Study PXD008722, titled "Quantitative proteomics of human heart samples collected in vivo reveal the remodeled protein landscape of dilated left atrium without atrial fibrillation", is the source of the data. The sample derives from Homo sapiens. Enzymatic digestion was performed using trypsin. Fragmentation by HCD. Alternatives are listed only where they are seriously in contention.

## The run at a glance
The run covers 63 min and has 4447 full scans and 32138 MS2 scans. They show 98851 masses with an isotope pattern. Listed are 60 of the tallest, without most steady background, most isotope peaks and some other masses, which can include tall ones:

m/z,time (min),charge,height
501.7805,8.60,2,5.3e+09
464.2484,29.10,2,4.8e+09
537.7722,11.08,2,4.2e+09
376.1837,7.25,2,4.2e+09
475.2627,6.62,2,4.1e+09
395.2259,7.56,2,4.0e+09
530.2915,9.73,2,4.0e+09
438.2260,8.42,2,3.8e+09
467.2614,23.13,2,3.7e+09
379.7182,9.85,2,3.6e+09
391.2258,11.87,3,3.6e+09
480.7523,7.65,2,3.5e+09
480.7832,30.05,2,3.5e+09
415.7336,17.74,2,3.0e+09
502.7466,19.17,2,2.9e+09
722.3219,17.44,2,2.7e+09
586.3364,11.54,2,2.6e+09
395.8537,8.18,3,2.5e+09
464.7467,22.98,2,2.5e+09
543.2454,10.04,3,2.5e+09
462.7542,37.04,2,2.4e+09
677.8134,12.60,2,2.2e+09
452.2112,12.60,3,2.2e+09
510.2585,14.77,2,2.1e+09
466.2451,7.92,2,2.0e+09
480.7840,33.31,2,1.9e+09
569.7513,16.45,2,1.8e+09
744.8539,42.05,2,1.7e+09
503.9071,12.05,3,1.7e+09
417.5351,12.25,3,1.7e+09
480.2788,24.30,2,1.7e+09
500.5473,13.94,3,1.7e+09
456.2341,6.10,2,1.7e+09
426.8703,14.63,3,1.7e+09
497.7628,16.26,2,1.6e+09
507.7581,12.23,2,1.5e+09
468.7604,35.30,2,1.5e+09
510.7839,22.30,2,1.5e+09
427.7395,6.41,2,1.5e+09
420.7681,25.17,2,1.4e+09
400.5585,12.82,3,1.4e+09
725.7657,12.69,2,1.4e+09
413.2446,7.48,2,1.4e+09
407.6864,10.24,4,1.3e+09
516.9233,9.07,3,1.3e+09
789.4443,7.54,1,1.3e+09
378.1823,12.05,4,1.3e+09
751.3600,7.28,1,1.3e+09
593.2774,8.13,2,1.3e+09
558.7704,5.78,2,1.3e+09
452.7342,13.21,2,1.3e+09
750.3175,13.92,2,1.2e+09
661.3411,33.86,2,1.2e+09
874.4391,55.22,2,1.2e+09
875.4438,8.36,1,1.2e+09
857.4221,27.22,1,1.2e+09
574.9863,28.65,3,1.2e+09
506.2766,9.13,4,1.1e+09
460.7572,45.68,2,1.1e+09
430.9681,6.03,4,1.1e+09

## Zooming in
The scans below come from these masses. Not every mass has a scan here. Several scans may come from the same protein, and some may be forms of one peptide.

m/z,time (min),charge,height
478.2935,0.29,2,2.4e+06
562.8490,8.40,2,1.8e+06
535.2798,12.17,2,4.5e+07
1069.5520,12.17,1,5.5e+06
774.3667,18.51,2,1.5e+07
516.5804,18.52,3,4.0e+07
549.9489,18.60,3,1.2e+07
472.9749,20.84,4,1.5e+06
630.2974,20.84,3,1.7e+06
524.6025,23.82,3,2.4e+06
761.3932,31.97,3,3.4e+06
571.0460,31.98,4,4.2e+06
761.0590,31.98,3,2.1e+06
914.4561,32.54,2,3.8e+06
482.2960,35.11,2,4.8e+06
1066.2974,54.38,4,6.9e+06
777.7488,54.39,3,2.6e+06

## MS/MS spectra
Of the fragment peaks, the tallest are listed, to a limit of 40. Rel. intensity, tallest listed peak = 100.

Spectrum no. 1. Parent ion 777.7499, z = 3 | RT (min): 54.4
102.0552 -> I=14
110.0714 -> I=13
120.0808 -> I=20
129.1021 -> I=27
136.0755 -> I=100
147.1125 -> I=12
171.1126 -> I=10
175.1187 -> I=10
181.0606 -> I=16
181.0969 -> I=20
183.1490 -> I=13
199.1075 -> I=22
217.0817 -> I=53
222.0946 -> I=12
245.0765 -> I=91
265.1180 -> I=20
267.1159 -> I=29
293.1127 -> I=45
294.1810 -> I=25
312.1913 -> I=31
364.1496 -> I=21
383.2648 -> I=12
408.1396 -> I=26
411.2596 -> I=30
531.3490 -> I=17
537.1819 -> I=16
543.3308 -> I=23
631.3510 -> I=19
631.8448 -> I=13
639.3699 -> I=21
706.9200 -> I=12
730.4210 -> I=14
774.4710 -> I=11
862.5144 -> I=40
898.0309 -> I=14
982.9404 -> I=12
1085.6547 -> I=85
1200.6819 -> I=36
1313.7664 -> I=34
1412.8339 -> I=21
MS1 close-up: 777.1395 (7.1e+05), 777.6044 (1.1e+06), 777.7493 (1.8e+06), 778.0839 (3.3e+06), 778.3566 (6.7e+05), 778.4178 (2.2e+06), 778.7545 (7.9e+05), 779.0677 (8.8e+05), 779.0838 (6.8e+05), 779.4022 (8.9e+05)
Interpretation: DEYEAPTIVLDPTIKDGLTIK (0.99)
Source protein: Titin (TTN, Q8WZ42)
Assignments:
102.0552 -> I=14 [imm(E)]
110.0714 -> I=13 [none]
120.0808 -> I=20 [none]
129.1021 -> I=27 [y_1-H2O]
136.0755 -> I=100 [imm(Y)]
147.1125 -> I=12 [y_1]
171.1126 -> I=10 [internal GL]
175.1187 -> I=10 [none]
181.0606 -> I=16 [none]
181.0969 -> I=20 [internal PT-H2O]
183.1490 -> I=13 [none]
199.1075 -> I=22 [internal PT]
217.0817 -> I=53 [a_2]
222.0946 -> I=12 [none]
245.0765 -> I=91 [b_2]
265.1180 -> I=20 [internal EY-CO]
267.1159 -> I=29 [none]
293.1127 -> I=45 [internal EY]
294.1810 -> I=25 [internal PTI-H2O]
312.1913 -> I=31 [internal PTI]
364.1496 -> I=21 [internal YEA]
383.2648 -> I=12 [none]
408.1396 -> I=26 [b_3]
411.2596 -> I=30 [internal PTIV]
531.3490 -> I=17 [y_5]
537.1819 -> I=16 [b_4]
543.3308 -> I=23 [y_10²⁺]
631.3510 -> I=19 [none]
631.8448 -> I=13 [none]
639.3699 -> I=21 [internal PTIVLD]
706.9200 -> I=12 [y_13²⁺]
730.4210 -> I=14 [none]
774.4710 -> I=11 [y_7]
862.5144 -> I=40 [y_16²⁺]
898.0309 -> I=14 [y_17²⁺]
982.9404 -> I=12 [none]
1085.6547 -> I=85 [y_10]
1200.6819 -> I=36 [y_11]
1313.7664 -> I=34 [y_12]
1412.8339 -> I=21 [y_13]

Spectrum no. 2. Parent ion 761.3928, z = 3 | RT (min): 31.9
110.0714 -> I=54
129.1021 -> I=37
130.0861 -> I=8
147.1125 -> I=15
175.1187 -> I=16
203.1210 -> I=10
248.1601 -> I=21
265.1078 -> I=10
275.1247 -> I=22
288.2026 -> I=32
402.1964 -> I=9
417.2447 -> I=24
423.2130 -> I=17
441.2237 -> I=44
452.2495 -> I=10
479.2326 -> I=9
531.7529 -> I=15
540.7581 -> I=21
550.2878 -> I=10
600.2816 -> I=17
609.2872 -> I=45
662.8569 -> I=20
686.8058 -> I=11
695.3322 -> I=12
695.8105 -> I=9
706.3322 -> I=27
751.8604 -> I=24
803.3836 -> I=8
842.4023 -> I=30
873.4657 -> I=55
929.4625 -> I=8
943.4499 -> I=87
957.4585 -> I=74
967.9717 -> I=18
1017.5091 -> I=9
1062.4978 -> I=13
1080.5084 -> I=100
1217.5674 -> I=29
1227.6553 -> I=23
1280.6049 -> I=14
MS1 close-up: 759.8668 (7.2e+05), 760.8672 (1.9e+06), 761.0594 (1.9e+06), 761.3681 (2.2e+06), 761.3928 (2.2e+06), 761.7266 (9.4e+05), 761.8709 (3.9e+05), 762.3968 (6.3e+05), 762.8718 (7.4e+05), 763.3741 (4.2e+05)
Interpretation: MVDRFGPPGPPEKPEVSNVTK with an M+1 precursor (0.90)
Source protein: Titin (TTN, Q8WZ42)
Assignments:
110.0714 -> I=54 [none]
129.1021 -> I=37 [y_1-H2O]
130.0861 -> I=8 [y_1-NH3]
147.1125 -> I=15 [y_1]
175.1187 -> I=16 [none]
203.1210 -> I=10 [a_2]
248.1601 -> I=21 [y_2]
265.1078 -> I=10 [none]
275.1247 -> I=22 [none]
288.2026 -> I=32 [none]
402.1964 -> I=9 [b_7²⁺]
417.2447 -> I=24 [none]
423.2130 -> I=17 [none]
441.2237 -> I=44 [none]
452.2495 -> I=10 [internal PPEK]
479.2326 -> I=9 [b_9²⁺]
531.7529 -> I=15 [none]
540.7581 -> I=21 [none]
550.2878 -> I=10 [none]
600.2816 -> I=17 [none]
609.2872 -> I=45 [none]
662.8569 -> I=20 [y_12²⁺]
686.8058 -> I=11 [none]
695.3322 -> I=12 [none]
695.8105 -> I=9 [none]
706.3322 -> I=27 [b_6]
751.8604 -> I=24 [none]
803.3836 -> I=8 [b_7]
842.4023 -> I=30 [none]
873.4657 -> I=55 [y_8]
929.4625 -> I=8 [a_9]
943.4499 -> I=87 [none]
957.4585 -> I=74 [b_9]
967.9717 -> I=18 [b_18²⁺]
1017.5091 -> I=9 [b_19²⁺]
1062.4978 -> I=13 [none]
1080.5084 -> I=100 [none]
1217.5674 -> I=29 [none]
1227.6553 -> I=23 [y_11]
1280.6049 -> I=14 [b_12]

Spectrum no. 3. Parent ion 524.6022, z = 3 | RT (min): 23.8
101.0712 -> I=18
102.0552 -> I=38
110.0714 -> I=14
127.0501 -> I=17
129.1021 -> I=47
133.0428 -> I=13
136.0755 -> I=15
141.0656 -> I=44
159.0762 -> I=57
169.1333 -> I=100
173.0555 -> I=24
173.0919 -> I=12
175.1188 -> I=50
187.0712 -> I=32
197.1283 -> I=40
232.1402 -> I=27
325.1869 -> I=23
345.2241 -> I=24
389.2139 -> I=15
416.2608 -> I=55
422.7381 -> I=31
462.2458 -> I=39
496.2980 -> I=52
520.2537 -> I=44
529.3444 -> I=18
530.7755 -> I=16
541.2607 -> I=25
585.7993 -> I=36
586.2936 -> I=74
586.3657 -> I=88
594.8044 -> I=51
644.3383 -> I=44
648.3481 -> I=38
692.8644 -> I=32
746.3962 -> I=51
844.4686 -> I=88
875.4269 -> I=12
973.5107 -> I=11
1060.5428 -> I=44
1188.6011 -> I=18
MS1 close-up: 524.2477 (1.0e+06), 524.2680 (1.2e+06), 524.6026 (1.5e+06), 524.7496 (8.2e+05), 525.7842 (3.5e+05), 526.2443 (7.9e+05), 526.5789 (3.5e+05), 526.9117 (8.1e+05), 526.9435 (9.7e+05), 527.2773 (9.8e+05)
Interpretation: GEPVQSEPVKMVDR with an M+1 precursor (0.99)
Source protein: Titin (TTN, Q8WZ42)
Assignments:
101.0712 -> I=18 [imm(Q)]
102.0552 -> I=38 [imm(E)]
110.0714 -> I=14 [none]
127.0501 -> I=17 [none]
129.1021 -> I=47 [none]
133.0428 -> I=13 [none]
136.0755 -> I=15 [none]
141.0656 -> I=44 [none]
159.0762 -> I=57 [a_2]
169.1333 -> I=100 [internal PV-CO]
173.0555 -> I=24 [none]
173.0919 -> I=12 [none]
175.1188 -> I=50 [y_1]
187.0712 -> I=32 [b_2]
197.1283 -> I=40 [internal PV]
232.1402 -> I=27 [none]
325.1869 -> I=23 [internal PVQ]
345.2241 -> I=24 [none]
389.2139 -> I=15 [y_3]
416.2608 -> I=55 [none]
422.7381 -> I=31 [y_7²⁺]
462.2458 -> I=39 [y_12³⁺]
496.2980 -> I=52 [none]
520.2537 -> I=44 [y_4]
529.3444 -> I=18 [none]
530.7755 -> I=16 [y_9²⁺]
541.2607 -> I=25 [internal PVQSE]
585.7993 -> I=36 [y_10-H2O²⁺]
586.2936 -> I=74 [y_10-NH3²⁺]
586.3657 -> I=88 [none]
594.8044 -> I=51 [y_10²⁺]
644.3383 -> I=44 [y_11²⁺]
648.3481 -> I=38 [y_5]
692.8644 -> I=32 [y_12²⁺]
746.3962 -> I=51 [none]
844.4686 -> I=88 [y_7]
875.4269 -> I=12 [none]
973.5107 -> I=11 [y_8]
1060.5428 -> I=44 [y_9]
1188.6011 -> I=18 [y_10]

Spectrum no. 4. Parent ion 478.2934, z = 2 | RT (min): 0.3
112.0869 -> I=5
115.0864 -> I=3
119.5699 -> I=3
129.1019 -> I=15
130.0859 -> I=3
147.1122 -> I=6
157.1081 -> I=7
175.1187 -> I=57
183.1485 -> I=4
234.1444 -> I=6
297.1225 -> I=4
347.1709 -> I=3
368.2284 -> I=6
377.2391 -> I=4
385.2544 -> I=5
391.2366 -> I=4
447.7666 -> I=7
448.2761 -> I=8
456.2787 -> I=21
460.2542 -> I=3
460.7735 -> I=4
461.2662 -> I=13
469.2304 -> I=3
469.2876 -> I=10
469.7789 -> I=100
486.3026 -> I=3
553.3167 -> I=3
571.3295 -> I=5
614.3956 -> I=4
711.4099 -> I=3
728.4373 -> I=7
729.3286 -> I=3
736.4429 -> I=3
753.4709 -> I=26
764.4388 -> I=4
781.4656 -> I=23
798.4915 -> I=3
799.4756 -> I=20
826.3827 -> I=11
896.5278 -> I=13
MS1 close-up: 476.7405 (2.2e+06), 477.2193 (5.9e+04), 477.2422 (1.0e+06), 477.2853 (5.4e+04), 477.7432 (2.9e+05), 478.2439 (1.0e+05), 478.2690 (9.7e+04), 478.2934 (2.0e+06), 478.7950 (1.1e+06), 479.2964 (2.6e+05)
Interpretation: RANKTPIR (0.99)
Source protein: Titin (TTN, Q8WZ42)
Assignments:
112.0869 -> I=5 [imm(R-NH3)]
115.0864 -> I=3 [none]
119.5699 -> I=3 [none]
129.1019 -> I=15 [none]
130.0859 -> I=3 [none]
147.1122 -> I=6 [none]
157.1081 -> I=7 [y_1-H2O]
175.1187 -> I=57 [y_1]
183.1485 -> I=4 [none]
234.1444 -> I=6 [none]
297.1225 -> I=4 [none]
347.1709 -> I=3 [none]
368.2284 -> I=6 [y_3-NH3]
377.2391 -> I=4 [none]
385.2544 -> I=5 [y_3]
391.2366 -> I=4 [b_7²⁺]
447.7666 -> I=7 [none]
448.2761 -> I=8 [none]
456.2787 -> I=21 [none]
460.2542 -> I=3 [none]
460.7735 -> I=4 [none]
461.2662 -> I=13 [none]
469.2304 -> I=3 [none]
469.2876 -> I=10 [prec-H2O²⁺]
469.7789 -> I=100 [prec-NH3²⁺]
486.3026 -> I=3 [y_4]
553.3167 -> I=3 [b_5-H2O]
571.3295 -> I=5 [b_5]
614.3956 -> I=4 [y_5]
711.4099 -> I=3 [y_6-NH3]
728.4373 -> I=7 [y_6]
729.3286 -> I=3 [none]
736.4429 -> I=3 [none]
753.4709 -> I=26 [a_7]
764.4388 -> I=4 [b_7-NH3]
781.4656 -> I=23 [b_7]
798.4915 -> I=3 [none]
799.4756 -> I=20 [y_7]
826.3827 -> I=11 [none]
896.5278 -> I=13 [none]

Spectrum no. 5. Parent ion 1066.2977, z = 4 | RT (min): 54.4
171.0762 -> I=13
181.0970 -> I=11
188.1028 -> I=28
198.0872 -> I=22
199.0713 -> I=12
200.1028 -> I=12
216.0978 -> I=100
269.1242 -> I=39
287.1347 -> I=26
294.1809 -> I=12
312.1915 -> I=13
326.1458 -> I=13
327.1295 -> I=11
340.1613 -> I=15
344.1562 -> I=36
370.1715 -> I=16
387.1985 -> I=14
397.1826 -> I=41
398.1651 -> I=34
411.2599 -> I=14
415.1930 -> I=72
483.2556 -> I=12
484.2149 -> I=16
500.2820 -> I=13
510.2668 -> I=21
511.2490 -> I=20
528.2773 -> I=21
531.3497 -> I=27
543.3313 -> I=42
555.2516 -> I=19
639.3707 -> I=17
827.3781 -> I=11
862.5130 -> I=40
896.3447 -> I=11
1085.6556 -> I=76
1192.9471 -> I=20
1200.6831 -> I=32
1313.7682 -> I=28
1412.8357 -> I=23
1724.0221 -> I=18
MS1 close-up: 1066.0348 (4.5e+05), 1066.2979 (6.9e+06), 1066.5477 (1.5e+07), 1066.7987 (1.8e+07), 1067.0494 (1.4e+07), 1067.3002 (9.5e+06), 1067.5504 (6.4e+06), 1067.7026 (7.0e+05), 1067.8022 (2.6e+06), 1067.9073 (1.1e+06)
Relative to scan 1, this peptide measures about 1930.93 Da heavier. Recurring here: scan 1's y_5, y_10, y_10²⁺, y_11, y_12, y_13 and y_16²⁺.
Interpretation: NTAGAISAPSESTETIIC(cam)KDEYEAPTIVLDPTIKDGLTIK (0.90)
Source protein: Titin (TTN, Q8WZ42)
Assignments:
171.0762 -> I=13 [none]
181.0970 -> I=11 [none]
188.1028 -> I=28 [a_2]
198.0872 -> I=22 [b_2-H2O]
199.0713 -> I=12 [b_2-NH3]
200.1028 -> I=12 [internal AGA]
216.0978 -> I=100 [b_2]
269.1242 -> I=39 [b_3-H2O]
287.1347 -> I=26 [b_3]
294.1809 -> I=12 [internal PTI-H2O]
312.1915 -> I=13 [internal PTI]
326.1458 -> I=13 [b_4-H2O]
327.1295 -> I=11 [b_4-NH3]
340.1613 -> I=15 [none]
344.1562 -> I=36 [b_4]
370.1715 -> I=16 [none]
387.1985 -> I=14 [a_5]
397.1826 -> I=41 [b_5-H2O]
398.1651 -> I=34 [b_5-NH3]
411.2599 -> I=14 [internal PTIV]
415.1930 -> I=72 [b_5]
483.2556 -> I=12 [none]
484.2149 -> I=16 [none]
500.2820 -> I=13 [a_6]
510.2668 -> I=21 [b_6-H2O]
511.2490 -> I=20 [b_6-NH3]
528.2773 -> I=21 [b_6]
531.3497 -> I=27 [y_5]
543.3313 -> I=42 [y_10²⁺]
555.2516 -> I=19 [none]
639.3707 -> I=17 [internal PTIVLD]
827.3781 -> I=11 [none]
862.5130 -> I=40 [y_16²⁺]
896.3447 -> I=11 [none]
1085.6556 -> I=76 [y_10]
1192.9471 -> I=20 [y_32³⁺]
1200.6831 -> I=32 [y_11]
1313.7682 -> I=28 [y_12]
1412.8357 -> I=23 [y_13]
1724.0221 -> I=18 [y_16]

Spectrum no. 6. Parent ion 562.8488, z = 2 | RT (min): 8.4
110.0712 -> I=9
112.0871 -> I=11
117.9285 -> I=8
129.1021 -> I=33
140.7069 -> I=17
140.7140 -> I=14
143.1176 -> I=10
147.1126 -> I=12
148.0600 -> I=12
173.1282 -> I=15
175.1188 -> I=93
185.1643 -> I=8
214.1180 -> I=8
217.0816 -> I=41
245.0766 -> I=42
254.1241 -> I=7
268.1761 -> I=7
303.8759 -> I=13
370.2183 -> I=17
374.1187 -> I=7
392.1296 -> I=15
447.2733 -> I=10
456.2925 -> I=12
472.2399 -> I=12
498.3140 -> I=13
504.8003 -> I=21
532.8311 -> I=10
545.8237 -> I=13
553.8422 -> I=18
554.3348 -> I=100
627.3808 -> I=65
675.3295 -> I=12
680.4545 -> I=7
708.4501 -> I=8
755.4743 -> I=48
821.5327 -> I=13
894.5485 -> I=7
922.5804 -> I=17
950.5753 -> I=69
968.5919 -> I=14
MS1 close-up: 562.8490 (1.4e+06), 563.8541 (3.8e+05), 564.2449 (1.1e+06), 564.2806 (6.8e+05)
Interpretation: VNRKPIIER (0.99)
Source protein: Titin (TTN, Q8WZ42)
Assignments:
110.0712 -> I=9 [none]
112.0871 -> I=11 [imm(R-NH3)]
117.9285 -> I=8 [none]
129.1021 -> I=33 [none]
140.7069 -> I=17 [none]
140.7140 -> I=14 [none]
143.1176 -> I=10 [none]
147.1126 -> I=12 [none]
148.0600 -> I=12 [none]
173.1282 -> I=15 [none]
175.1188 -> I=93 [y_1]
185.1643 -> I=8 [none]
214.1180 -> I=8 [b_2]
217.0816 -> I=41 [none]
245.0766 -> I=42 [none]
254.1241 -> I=7 [none]
268.1761 -> I=7 [none]
303.8759 -> I=13 [none]
370.2183 -> I=17 [b_3]
374.1187 -> I=7 [none]
392.1296 -> I=15 [none]
447.2733 -> I=10 [none]
456.2925 -> I=12 [y_7²⁺]
472.2399 -> I=12 [none]
498.3140 -> I=13 [b_4]
504.8003 -> I=21 [y_8-NH3²⁺]
532.8311 -> I=10 [none]
545.8237 -> I=13 [none]
553.8422 -> I=18 [prec-H2O²⁺]
554.3348 -> I=100 [prec-NH3²⁺]
627.3808 -> I=65 [y_5]
675.3295 -> I=12 [none]
680.4545 -> I=7 [a_6]
708.4501 -> I=8 [b_6]
755.4743 -> I=48 [y_6]
821.5327 -> I=13 [b_7]
894.5485 -> I=7 [y_7-NH3]
922.5804 -> I=17 [a_8]
950.5753 -> I=69 [b_8]
968.5919 -> I=14 [none]

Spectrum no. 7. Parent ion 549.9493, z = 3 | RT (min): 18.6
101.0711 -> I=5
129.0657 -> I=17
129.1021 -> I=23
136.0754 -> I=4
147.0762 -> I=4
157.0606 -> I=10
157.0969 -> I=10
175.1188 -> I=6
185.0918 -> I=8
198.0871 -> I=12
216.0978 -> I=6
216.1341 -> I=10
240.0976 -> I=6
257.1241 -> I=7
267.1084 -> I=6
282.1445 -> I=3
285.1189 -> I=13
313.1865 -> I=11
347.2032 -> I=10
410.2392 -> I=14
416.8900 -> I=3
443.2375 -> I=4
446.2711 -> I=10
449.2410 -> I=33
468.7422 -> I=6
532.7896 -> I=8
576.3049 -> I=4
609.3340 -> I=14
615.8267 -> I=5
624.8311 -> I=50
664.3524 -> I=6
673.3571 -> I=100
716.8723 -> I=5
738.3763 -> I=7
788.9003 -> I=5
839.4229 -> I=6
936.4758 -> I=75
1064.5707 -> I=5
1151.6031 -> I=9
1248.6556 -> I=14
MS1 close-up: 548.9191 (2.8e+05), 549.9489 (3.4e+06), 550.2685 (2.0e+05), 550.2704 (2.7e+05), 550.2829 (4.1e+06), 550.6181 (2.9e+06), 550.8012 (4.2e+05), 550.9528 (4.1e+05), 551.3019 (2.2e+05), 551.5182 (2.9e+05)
Interpretation: AGSSPPSKPTEYVTAR (0.99)
Source protein: Titin (TTN, Q8WZ42)
Assignments:
101.0711 -> I=5 [a_2]
129.0657 -> I=17 [b_2]
129.1021 -> I=23 [none]
136.0754 -> I=4 [imm(Y)]
147.0762 -> I=4 [none]
157.0606 -> I=10 [none]
157.0969 -> I=10 [internal SP-CO]
175.1188 -> I=6 [y_1]
185.0918 -> I=8 [internal SP]
198.0871 -> I=12 [b_3-H2O]
216.0978 -> I=6 [b_3]
216.1341 -> I=10 [internal SK]
240.0976 -> I=6 [none]
257.1241 -> I=7 [none]
267.1084 -> I=6 [none]
282.1445 -> I=3 [internal SPP]
285.1189 -> I=13 [b_4-H2O]
313.1865 -> I=11 [internal PSK]
347.2032 -> I=10 [y_3]
410.2392 -> I=14 [internal PPSK]
416.8900 -> I=3 [none]
443.2375 -> I=4 [none]
446.2711 -> I=10 [y_4]
449.2410 -> I=33 [none]
468.7422 -> I=6 [y_8²⁺]
532.7896 -> I=8 [y_9²⁺]
576.3049 -> I=4 [y_10²⁺]
609.3340 -> I=14 [y_5]
615.8267 -> I=5 [y_11-H2O²⁺]
624.8311 -> I=50 [y_11²⁺]
664.3524 -> I=6 [y_12-H2O²⁺]
673.3571 -> I=100 [y_12²⁺]
716.8723 -> I=5 [y_13²⁺]
738.3763 -> I=7 [y_6]
788.9003 -> I=5 [y_15²⁺]
839.4229 -> I=6 [y_7]
936.4758 -> I=75 [y_8]
1064.5707 -> I=5 [y_9]
1151.6031 -> I=9 [y_10]
1248.6556 -> I=14 [y_11]

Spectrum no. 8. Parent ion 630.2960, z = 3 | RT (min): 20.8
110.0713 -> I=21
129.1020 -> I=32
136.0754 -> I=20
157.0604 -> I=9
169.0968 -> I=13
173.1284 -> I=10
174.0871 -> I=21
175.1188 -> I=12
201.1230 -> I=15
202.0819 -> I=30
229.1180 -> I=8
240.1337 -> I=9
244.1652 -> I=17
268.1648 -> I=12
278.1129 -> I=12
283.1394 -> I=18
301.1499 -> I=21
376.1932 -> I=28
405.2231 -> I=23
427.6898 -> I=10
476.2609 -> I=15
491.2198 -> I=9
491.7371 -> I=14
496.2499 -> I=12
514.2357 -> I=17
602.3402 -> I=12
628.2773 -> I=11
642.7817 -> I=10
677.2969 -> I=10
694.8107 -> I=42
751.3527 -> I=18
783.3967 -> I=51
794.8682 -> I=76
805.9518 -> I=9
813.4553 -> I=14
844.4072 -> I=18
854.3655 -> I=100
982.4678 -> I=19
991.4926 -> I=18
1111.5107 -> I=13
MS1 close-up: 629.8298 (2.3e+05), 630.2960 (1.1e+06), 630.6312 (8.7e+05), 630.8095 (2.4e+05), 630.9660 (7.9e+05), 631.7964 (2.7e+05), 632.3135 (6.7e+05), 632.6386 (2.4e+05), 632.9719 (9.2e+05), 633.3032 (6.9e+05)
Interpretation: NSVSLSW(kyn)EKPEHDGGSR (0.85); else anything else (0.15)
Source protein: Titin (TTN, Q8WZ42)
Assignments:
110.0713 -> I=21 [imm(H)]
129.1020 -> I=32 [none]
136.0754 -> I=20 [none]
157.0604 -> I=9 [none]
169.0968 -> I=13 [none]
173.1284 -> I=10 [internal SL-CO]
174.0871 -> I=21 [a_2]
175.1188 -> I=12 [y_1]
201.1230 -> I=15 [internal SL]
202.0819 -> I=30 [b_2]
229.1180 -> I=8 [none]
240.1337 -> I=9 [none]
244.1652 -> I=17 [none]
268.1648 -> I=12 [none]
278.1129 -> I=12 [internal SW(kyn)]
283.1394 -> I=18 [b_3-H2O]
301.1499 -> I=21 [b_3]
376.1932 -> I=28 [y_4]
405.2231 -> I=23 [none]
427.6898 -> I=10 [y_8²⁺]
476.2609 -> I=15 [none]
491.2198 -> I=9 [y_5]
491.7371 -> I=14 [y_9²⁺]
496.2499 -> I=12 [none]
514.2357 -> I=17 [none]
602.3402 -> I=12 [none]
628.2773 -> I=11 [y_6]
642.7817 -> I=10 [y_11-NH3²⁺]
677.2969 -> I=10 [none]
694.8107 -> I=42 [y_12²⁺]
751.3527 -> I=18 [y_13²⁺]
783.3967 -> I=51 [none]
794.8682 -> I=76 [y_14²⁺]
805.9518 -> I=9 [none]
813.4553 -> I=14 [none]
844.4072 -> I=18 [y_15²⁺]
854.3655 -> I=100 [y_8]
982.4678 -> I=19 [y_9]
991.4926 -> I=18 [none]
1111.5107 -> I=13 [y_10]

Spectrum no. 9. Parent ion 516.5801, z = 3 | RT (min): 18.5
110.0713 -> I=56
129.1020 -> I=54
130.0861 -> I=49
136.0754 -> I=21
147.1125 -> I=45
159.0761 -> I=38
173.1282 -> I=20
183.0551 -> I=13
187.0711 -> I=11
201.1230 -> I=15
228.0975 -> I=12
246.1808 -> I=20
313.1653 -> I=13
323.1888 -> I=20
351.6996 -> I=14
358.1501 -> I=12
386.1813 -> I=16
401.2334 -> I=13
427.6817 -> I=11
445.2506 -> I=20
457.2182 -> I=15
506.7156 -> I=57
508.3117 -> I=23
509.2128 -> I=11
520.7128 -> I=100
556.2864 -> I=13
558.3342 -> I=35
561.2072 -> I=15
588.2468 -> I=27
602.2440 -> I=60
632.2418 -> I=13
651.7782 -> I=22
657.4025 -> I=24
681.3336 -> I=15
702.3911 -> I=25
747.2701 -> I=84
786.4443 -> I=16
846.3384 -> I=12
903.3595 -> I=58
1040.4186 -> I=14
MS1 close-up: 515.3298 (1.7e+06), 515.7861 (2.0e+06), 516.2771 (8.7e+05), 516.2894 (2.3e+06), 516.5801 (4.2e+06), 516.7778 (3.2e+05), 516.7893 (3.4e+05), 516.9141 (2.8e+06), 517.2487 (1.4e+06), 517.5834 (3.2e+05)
Interpretation: DAC(cam)REDVGHYVVK (0.99)
Source protein: Titin (TTN, Q8WZ42)
Assignments:
110.0713 -> I=56 [imm(H)]
129.1020 -> I=54 [y_1-H2O]
130.0861 -> I=49 [y_1-NH3]
136.0754 -> I=21 [imm(Y)]
147.1125 -> I=45 [y_1]
159.0761 -> I=38 [a_2]
173.1282 -> I=20 [y_3²⁺]
183.0551 -> I=13 [none]
187.0711 -> I=11 [b_2]
201.1230 -> I=15 [none]
228.0975 -> I=12 [none]
246.1808 -> I=20 [y_2]
313.1653 -> I=13 [none]
323.1888 -> I=20 [y_5²⁺]
351.6996 -> I=14 [y_6²⁺]
358.1501 -> I=12 [internal GHY]
386.1813 -> I=16 [none]
401.2334 -> I=13 [y_7²⁺]
427.6817 -> I=11 [none]
445.2506 -> I=20 [none]
457.2182 -> I=15 [internal VGHY]
506.7156 -> I=57 [none]
508.3117 -> I=23 [y_4]
509.2128 -> I=11 [none]
520.7128 -> I=100 [b_9²⁺]
556.2864 -> I=13 [none]
558.3342 -> I=35 [none]
561.2072 -> I=15 [internal C(cam)RED]
588.2468 -> I=27 [none]
602.2440 -> I=60 [b_10²⁺]
632.2418 -> I=13 [b_5]
651.7782 -> I=22 [b_11²⁺]
657.4025 -> I=24 [none]
681.3336 -> I=15 [y_11²⁺]
702.3911 -> I=25 [y_6]
747.2701 -> I=84 [b_6]
786.4443 -> I=16 [none]
846.3384 -> I=12 [b_7]
903.3595 -> I=58 [b_8]
1040.4186 -> I=14 [b_9]
Probably mixed in: SSAEVIAQAR (2+), giving 445.2506 y_4 | 558.3342 y_5 | 657.4025 y_6 | 786.4443 y_7

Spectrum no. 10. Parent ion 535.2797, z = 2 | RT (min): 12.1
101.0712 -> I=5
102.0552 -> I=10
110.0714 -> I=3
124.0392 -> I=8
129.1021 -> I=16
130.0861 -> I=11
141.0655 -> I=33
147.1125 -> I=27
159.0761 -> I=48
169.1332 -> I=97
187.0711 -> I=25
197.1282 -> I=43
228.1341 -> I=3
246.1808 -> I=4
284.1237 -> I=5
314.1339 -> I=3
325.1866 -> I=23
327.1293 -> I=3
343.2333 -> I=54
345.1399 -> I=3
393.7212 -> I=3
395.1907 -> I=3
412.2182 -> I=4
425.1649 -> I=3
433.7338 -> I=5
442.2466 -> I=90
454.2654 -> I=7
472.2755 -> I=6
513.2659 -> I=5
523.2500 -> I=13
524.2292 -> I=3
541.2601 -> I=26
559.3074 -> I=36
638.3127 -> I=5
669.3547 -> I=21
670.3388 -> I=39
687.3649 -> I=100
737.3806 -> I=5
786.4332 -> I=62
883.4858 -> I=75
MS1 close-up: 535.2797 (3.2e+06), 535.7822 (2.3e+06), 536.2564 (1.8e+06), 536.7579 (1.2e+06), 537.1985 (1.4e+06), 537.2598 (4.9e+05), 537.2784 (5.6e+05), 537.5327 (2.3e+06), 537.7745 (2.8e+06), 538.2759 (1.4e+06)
Interpretation: GEPVQSEPVK (0.99)
Source protein: Titin (TTN, Q8WZ42)
Assignments:
101.0712 -> I=5 [imm(Q)]
102.0552 -> I=10 [imm(E)]
110.0714 -> I=3 [none]
124.0392 -> I=8 [none]
129.1021 -> I=16 [y_1-H2O]
130.0861 -> I=11 [y_1-NH3]
141.0655 -> I=33 [none]
147.1125 -> I=27 [y_1]
159.0761 -> I=48 [a_2]
169.1332 -> I=97 [internal PV-CO]
187.0711 -> I=25 [b_2]
197.1282 -> I=43 [internal PV]
228.1341 -> I=3 [internal VQ]
246.1808 -> I=4 [y_2]
284.1237 -> I=5 [b_3]
314.1339 -> I=3 [internal SEP]
325.1866 -> I=23 [internal PVQ]
327.1293 -> I=3 [internal QSE-H2O]
343.2333 -> I=54 [y_3]
345.1399 -> I=3 [internal QSE]
393.7212 -> I=3 [y_7²⁺]
395.1907 -> I=3 [none]
412.2182 -> I=4 [internal PVQS]
425.1649 -> I=3 [none]
433.7338 -> I=5 [y_8-NH3²⁺]
442.2466 -> I=90 [y_8²⁺]
454.2654 -> I=7 [y_4-H2O]
472.2755 -> I=6 [y_4]
513.2659 -> I=5 [none]
523.2500 -> I=13 [none]
524.2292 -> I=3 [none]
541.2601 -> I=26 [internal PVQSE]
559.3074 -> I=36 [y_5]
638.3127 -> I=5 [internal PVQSEP]
669.3547 -> I=21 [y_6-H2O]
670.3388 -> I=39 [y_6-NH3]
687.3649 -> I=100 [y_6]
737.3806 -> I=5 [none]
786.4332 -> I=62 [y_7]
883.4858 -> I=75 [y_8]

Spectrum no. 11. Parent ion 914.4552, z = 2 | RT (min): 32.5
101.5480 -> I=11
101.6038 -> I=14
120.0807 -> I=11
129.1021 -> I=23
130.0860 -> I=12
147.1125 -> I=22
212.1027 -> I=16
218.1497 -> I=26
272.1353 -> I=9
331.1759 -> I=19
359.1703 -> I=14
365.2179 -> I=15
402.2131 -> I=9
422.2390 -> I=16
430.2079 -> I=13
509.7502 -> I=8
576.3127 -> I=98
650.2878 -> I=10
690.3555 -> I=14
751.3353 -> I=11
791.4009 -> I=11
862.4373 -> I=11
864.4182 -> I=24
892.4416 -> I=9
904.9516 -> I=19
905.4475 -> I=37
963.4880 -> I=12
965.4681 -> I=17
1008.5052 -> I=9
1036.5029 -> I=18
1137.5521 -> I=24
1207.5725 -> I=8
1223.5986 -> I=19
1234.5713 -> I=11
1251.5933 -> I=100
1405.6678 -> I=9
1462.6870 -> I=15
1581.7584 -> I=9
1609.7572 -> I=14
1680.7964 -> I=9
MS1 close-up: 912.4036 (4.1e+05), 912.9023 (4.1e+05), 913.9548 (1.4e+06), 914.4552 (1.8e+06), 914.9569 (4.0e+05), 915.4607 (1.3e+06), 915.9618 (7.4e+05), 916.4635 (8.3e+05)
Interpretation: RDSGAYTLTATNPGGFAK with an M+1 precursor (0.99)
Source protein: Titin (TTN, Q8WZ42)
Assignments:
101.5480 -> I=11 [none]
101.6038 -> I=14 [none]
120.0807 -> I=11 [imm(F)]
129.1021 -> I=23 [y_1-H2O]
130.0860 -> I=12 [y_1-NH3]
147.1125 -> I=22 [y_1]
212.1027 -> I=16 [internal NP]
218.1497 -> I=26 [y_2]
272.1353 -> I=9 [b_2]
331.1759 -> I=19 [a_3]
359.1703 -> I=14 [b_3]
365.2179 -> I=15 [y_3]
402.2131 -> I=9 [none]
422.2390 -> I=16 [y_4]
430.2079 -> I=13 [internal PGGFA]
509.7502 -> I=8 [b_10-H2O²⁺]
576.3127 -> I=98 [y_6]
650.2878 -> I=10 [b_6]
690.3555 -> I=14 [y_7]
751.3353 -> I=11 [b_7]
791.4009 -> I=11 [y_8]
862.4373 -> I=11 [y_9]
864.4182 -> I=24 [b_8]
892.4416 -> I=9 [none]
904.9516 -> I=19 [prec-H2O²⁺]
905.4475 -> I=37 [prec-NH3²⁺]
963.4880 -> I=12 [y_10]
965.4681 -> I=17 [b_9]
1008.5052 -> I=9 [a_10]
1036.5029 -> I=18 [b_10]
1137.5521 -> I=24 [b_11]
1207.5725 -> I=8 [none]
1223.5986 -> I=19 [a_12]
1234.5713 -> I=11 [b_12-NH3]
1251.5933 -> I=100 [b_12]
1405.6678 -> I=9 [b_14]
1462.6870 -> I=15 [b_15]
1581.7584 -> I=9 [a_16]
1609.7572 -> I=14 [b_16]
1680.7964 -> I=9 [b_17]

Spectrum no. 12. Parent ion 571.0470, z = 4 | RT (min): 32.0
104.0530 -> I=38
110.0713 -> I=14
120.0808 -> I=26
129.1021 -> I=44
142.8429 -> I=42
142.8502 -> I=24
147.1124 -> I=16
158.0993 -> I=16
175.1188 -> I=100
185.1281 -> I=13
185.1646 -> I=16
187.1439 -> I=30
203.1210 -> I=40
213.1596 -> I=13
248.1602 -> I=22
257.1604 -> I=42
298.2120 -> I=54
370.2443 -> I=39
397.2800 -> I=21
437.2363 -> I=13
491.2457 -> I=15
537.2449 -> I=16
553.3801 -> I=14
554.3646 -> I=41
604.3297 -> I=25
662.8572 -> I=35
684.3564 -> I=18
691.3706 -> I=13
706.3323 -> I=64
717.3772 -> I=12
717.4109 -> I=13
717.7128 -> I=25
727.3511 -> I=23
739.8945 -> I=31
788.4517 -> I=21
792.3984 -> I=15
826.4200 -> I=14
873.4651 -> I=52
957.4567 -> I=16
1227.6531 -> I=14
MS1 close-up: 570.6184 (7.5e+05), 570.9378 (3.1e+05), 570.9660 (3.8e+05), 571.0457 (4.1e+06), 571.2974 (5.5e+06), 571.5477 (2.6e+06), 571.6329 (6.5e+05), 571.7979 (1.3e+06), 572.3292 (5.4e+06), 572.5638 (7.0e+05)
Interpretation: MVDRFGPPGPPEKPEVSNVTK (0.99)
Source protein: Titin (TTN, Q8WZ42)
Assignments:
104.0530 -> I=38 [imm(M)]
110.0713 -> I=14 [none]
120.0808 -> I=26 [imm(F)]
129.1021 -> I=44 [y_1-H2O]
142.8429 -> I=42 [none]
142.8502 -> I=24 [none]
147.1124 -> I=16 [y_1]
158.0993 -> I=16 [none]
175.1188 -> I=100 [none]
185.1281 -> I=13 [none]
185.1646 -> I=16 [none]
187.1439 -> I=30 [none]
203.1210 -> I=40 [a_2]
213.1596 -> I=13 [none]
248.1602 -> I=22 [y_2]
257.1604 -> I=42 [none]
298.2120 -> I=54 [none]
370.2443 -> I=39 [none]
397.2800 -> I=21 [none]
437.2363 -> I=13 [y_8²⁺]
491.2457 -> I=15 [none]
537.2449 -> I=16 [none]
553.3801 -> I=14 [none]
554.3646 -> I=41 [none]
604.3297 -> I=25 [none]
662.8572 -> I=35 [y_12²⁺]
684.3564 -> I=18 [y_19³⁺]
691.3706 -> I=13 [y_13²⁺]
706.3323 -> I=64 [b_6]
717.3772 -> I=12 [y_20³⁺]
717.4109 -> I=13 [none]
717.7128 -> I=25 [y_20³⁺ isotope]
727.3511 -> I=23 [none]
739.8945 -> I=31 [y_14²⁺]
788.4517 -> I=21 [none]
792.3984 -> I=15 [none]
826.4200 -> I=14 [none]
873.4651 -> I=52 [y_8]
957.4567 -> I=16 [b_9]
1227.6531 -> I=14 [y_11]

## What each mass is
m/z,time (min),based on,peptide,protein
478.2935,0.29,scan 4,RANKTPIR,TTN
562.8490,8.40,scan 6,VNRKPIIER,TTN
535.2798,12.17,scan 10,GEPVQSEPVK,TTN
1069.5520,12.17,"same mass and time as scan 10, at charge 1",GEPVQSEPVK,TTN
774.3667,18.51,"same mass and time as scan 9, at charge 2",DAC(cam)REDVGHYVVK,TTN
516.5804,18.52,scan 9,DAC(cam)REDVGHYVVK,TTN
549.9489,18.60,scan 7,AGSSPPSKPTEYVTAR,TTN
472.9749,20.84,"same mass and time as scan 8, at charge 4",NSVSLSW(kyn)EKPEHDGGSR,TTN
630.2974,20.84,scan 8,NSVSLSW(kyn)EKPEHDGGSR,TTN
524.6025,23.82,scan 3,GEPVQSEPVKMVDR with an M+1 precursor,TTN
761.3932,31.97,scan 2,MVDRFGPPGPPEKPEVSNVTK with an M+1 precursor,TTN
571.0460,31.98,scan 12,MVDRFGPPGPPEKPEVSNVTK,TTN
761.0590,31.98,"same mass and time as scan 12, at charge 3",MVDRFGPPGPPEKPEVSNVTK,TTN
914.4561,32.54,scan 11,RDSGAYTLTATNPGGFAK with an M+1 precursor,TTN
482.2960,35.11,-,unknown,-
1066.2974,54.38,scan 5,NTAGAISAPSESTETIIC(cam)KDEYEAPTIVLDPTIKDGLTIK,TTN
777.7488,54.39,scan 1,DEYEAPTIVLDPTIKDGLTIK,TTN

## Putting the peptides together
- Scans 1, 2, 3, 4, 5, 6, 7, 8, 9, 10, 11 and 12: 11 peptides of Titin (TTN, Q8WZ42). These scans cover residues 20099-20114, 20464-20472, 21151-21158, 21279-21318, 21482-21512, 22454-22471, 22990-23006 and 23136-23148 of its 34350 residues.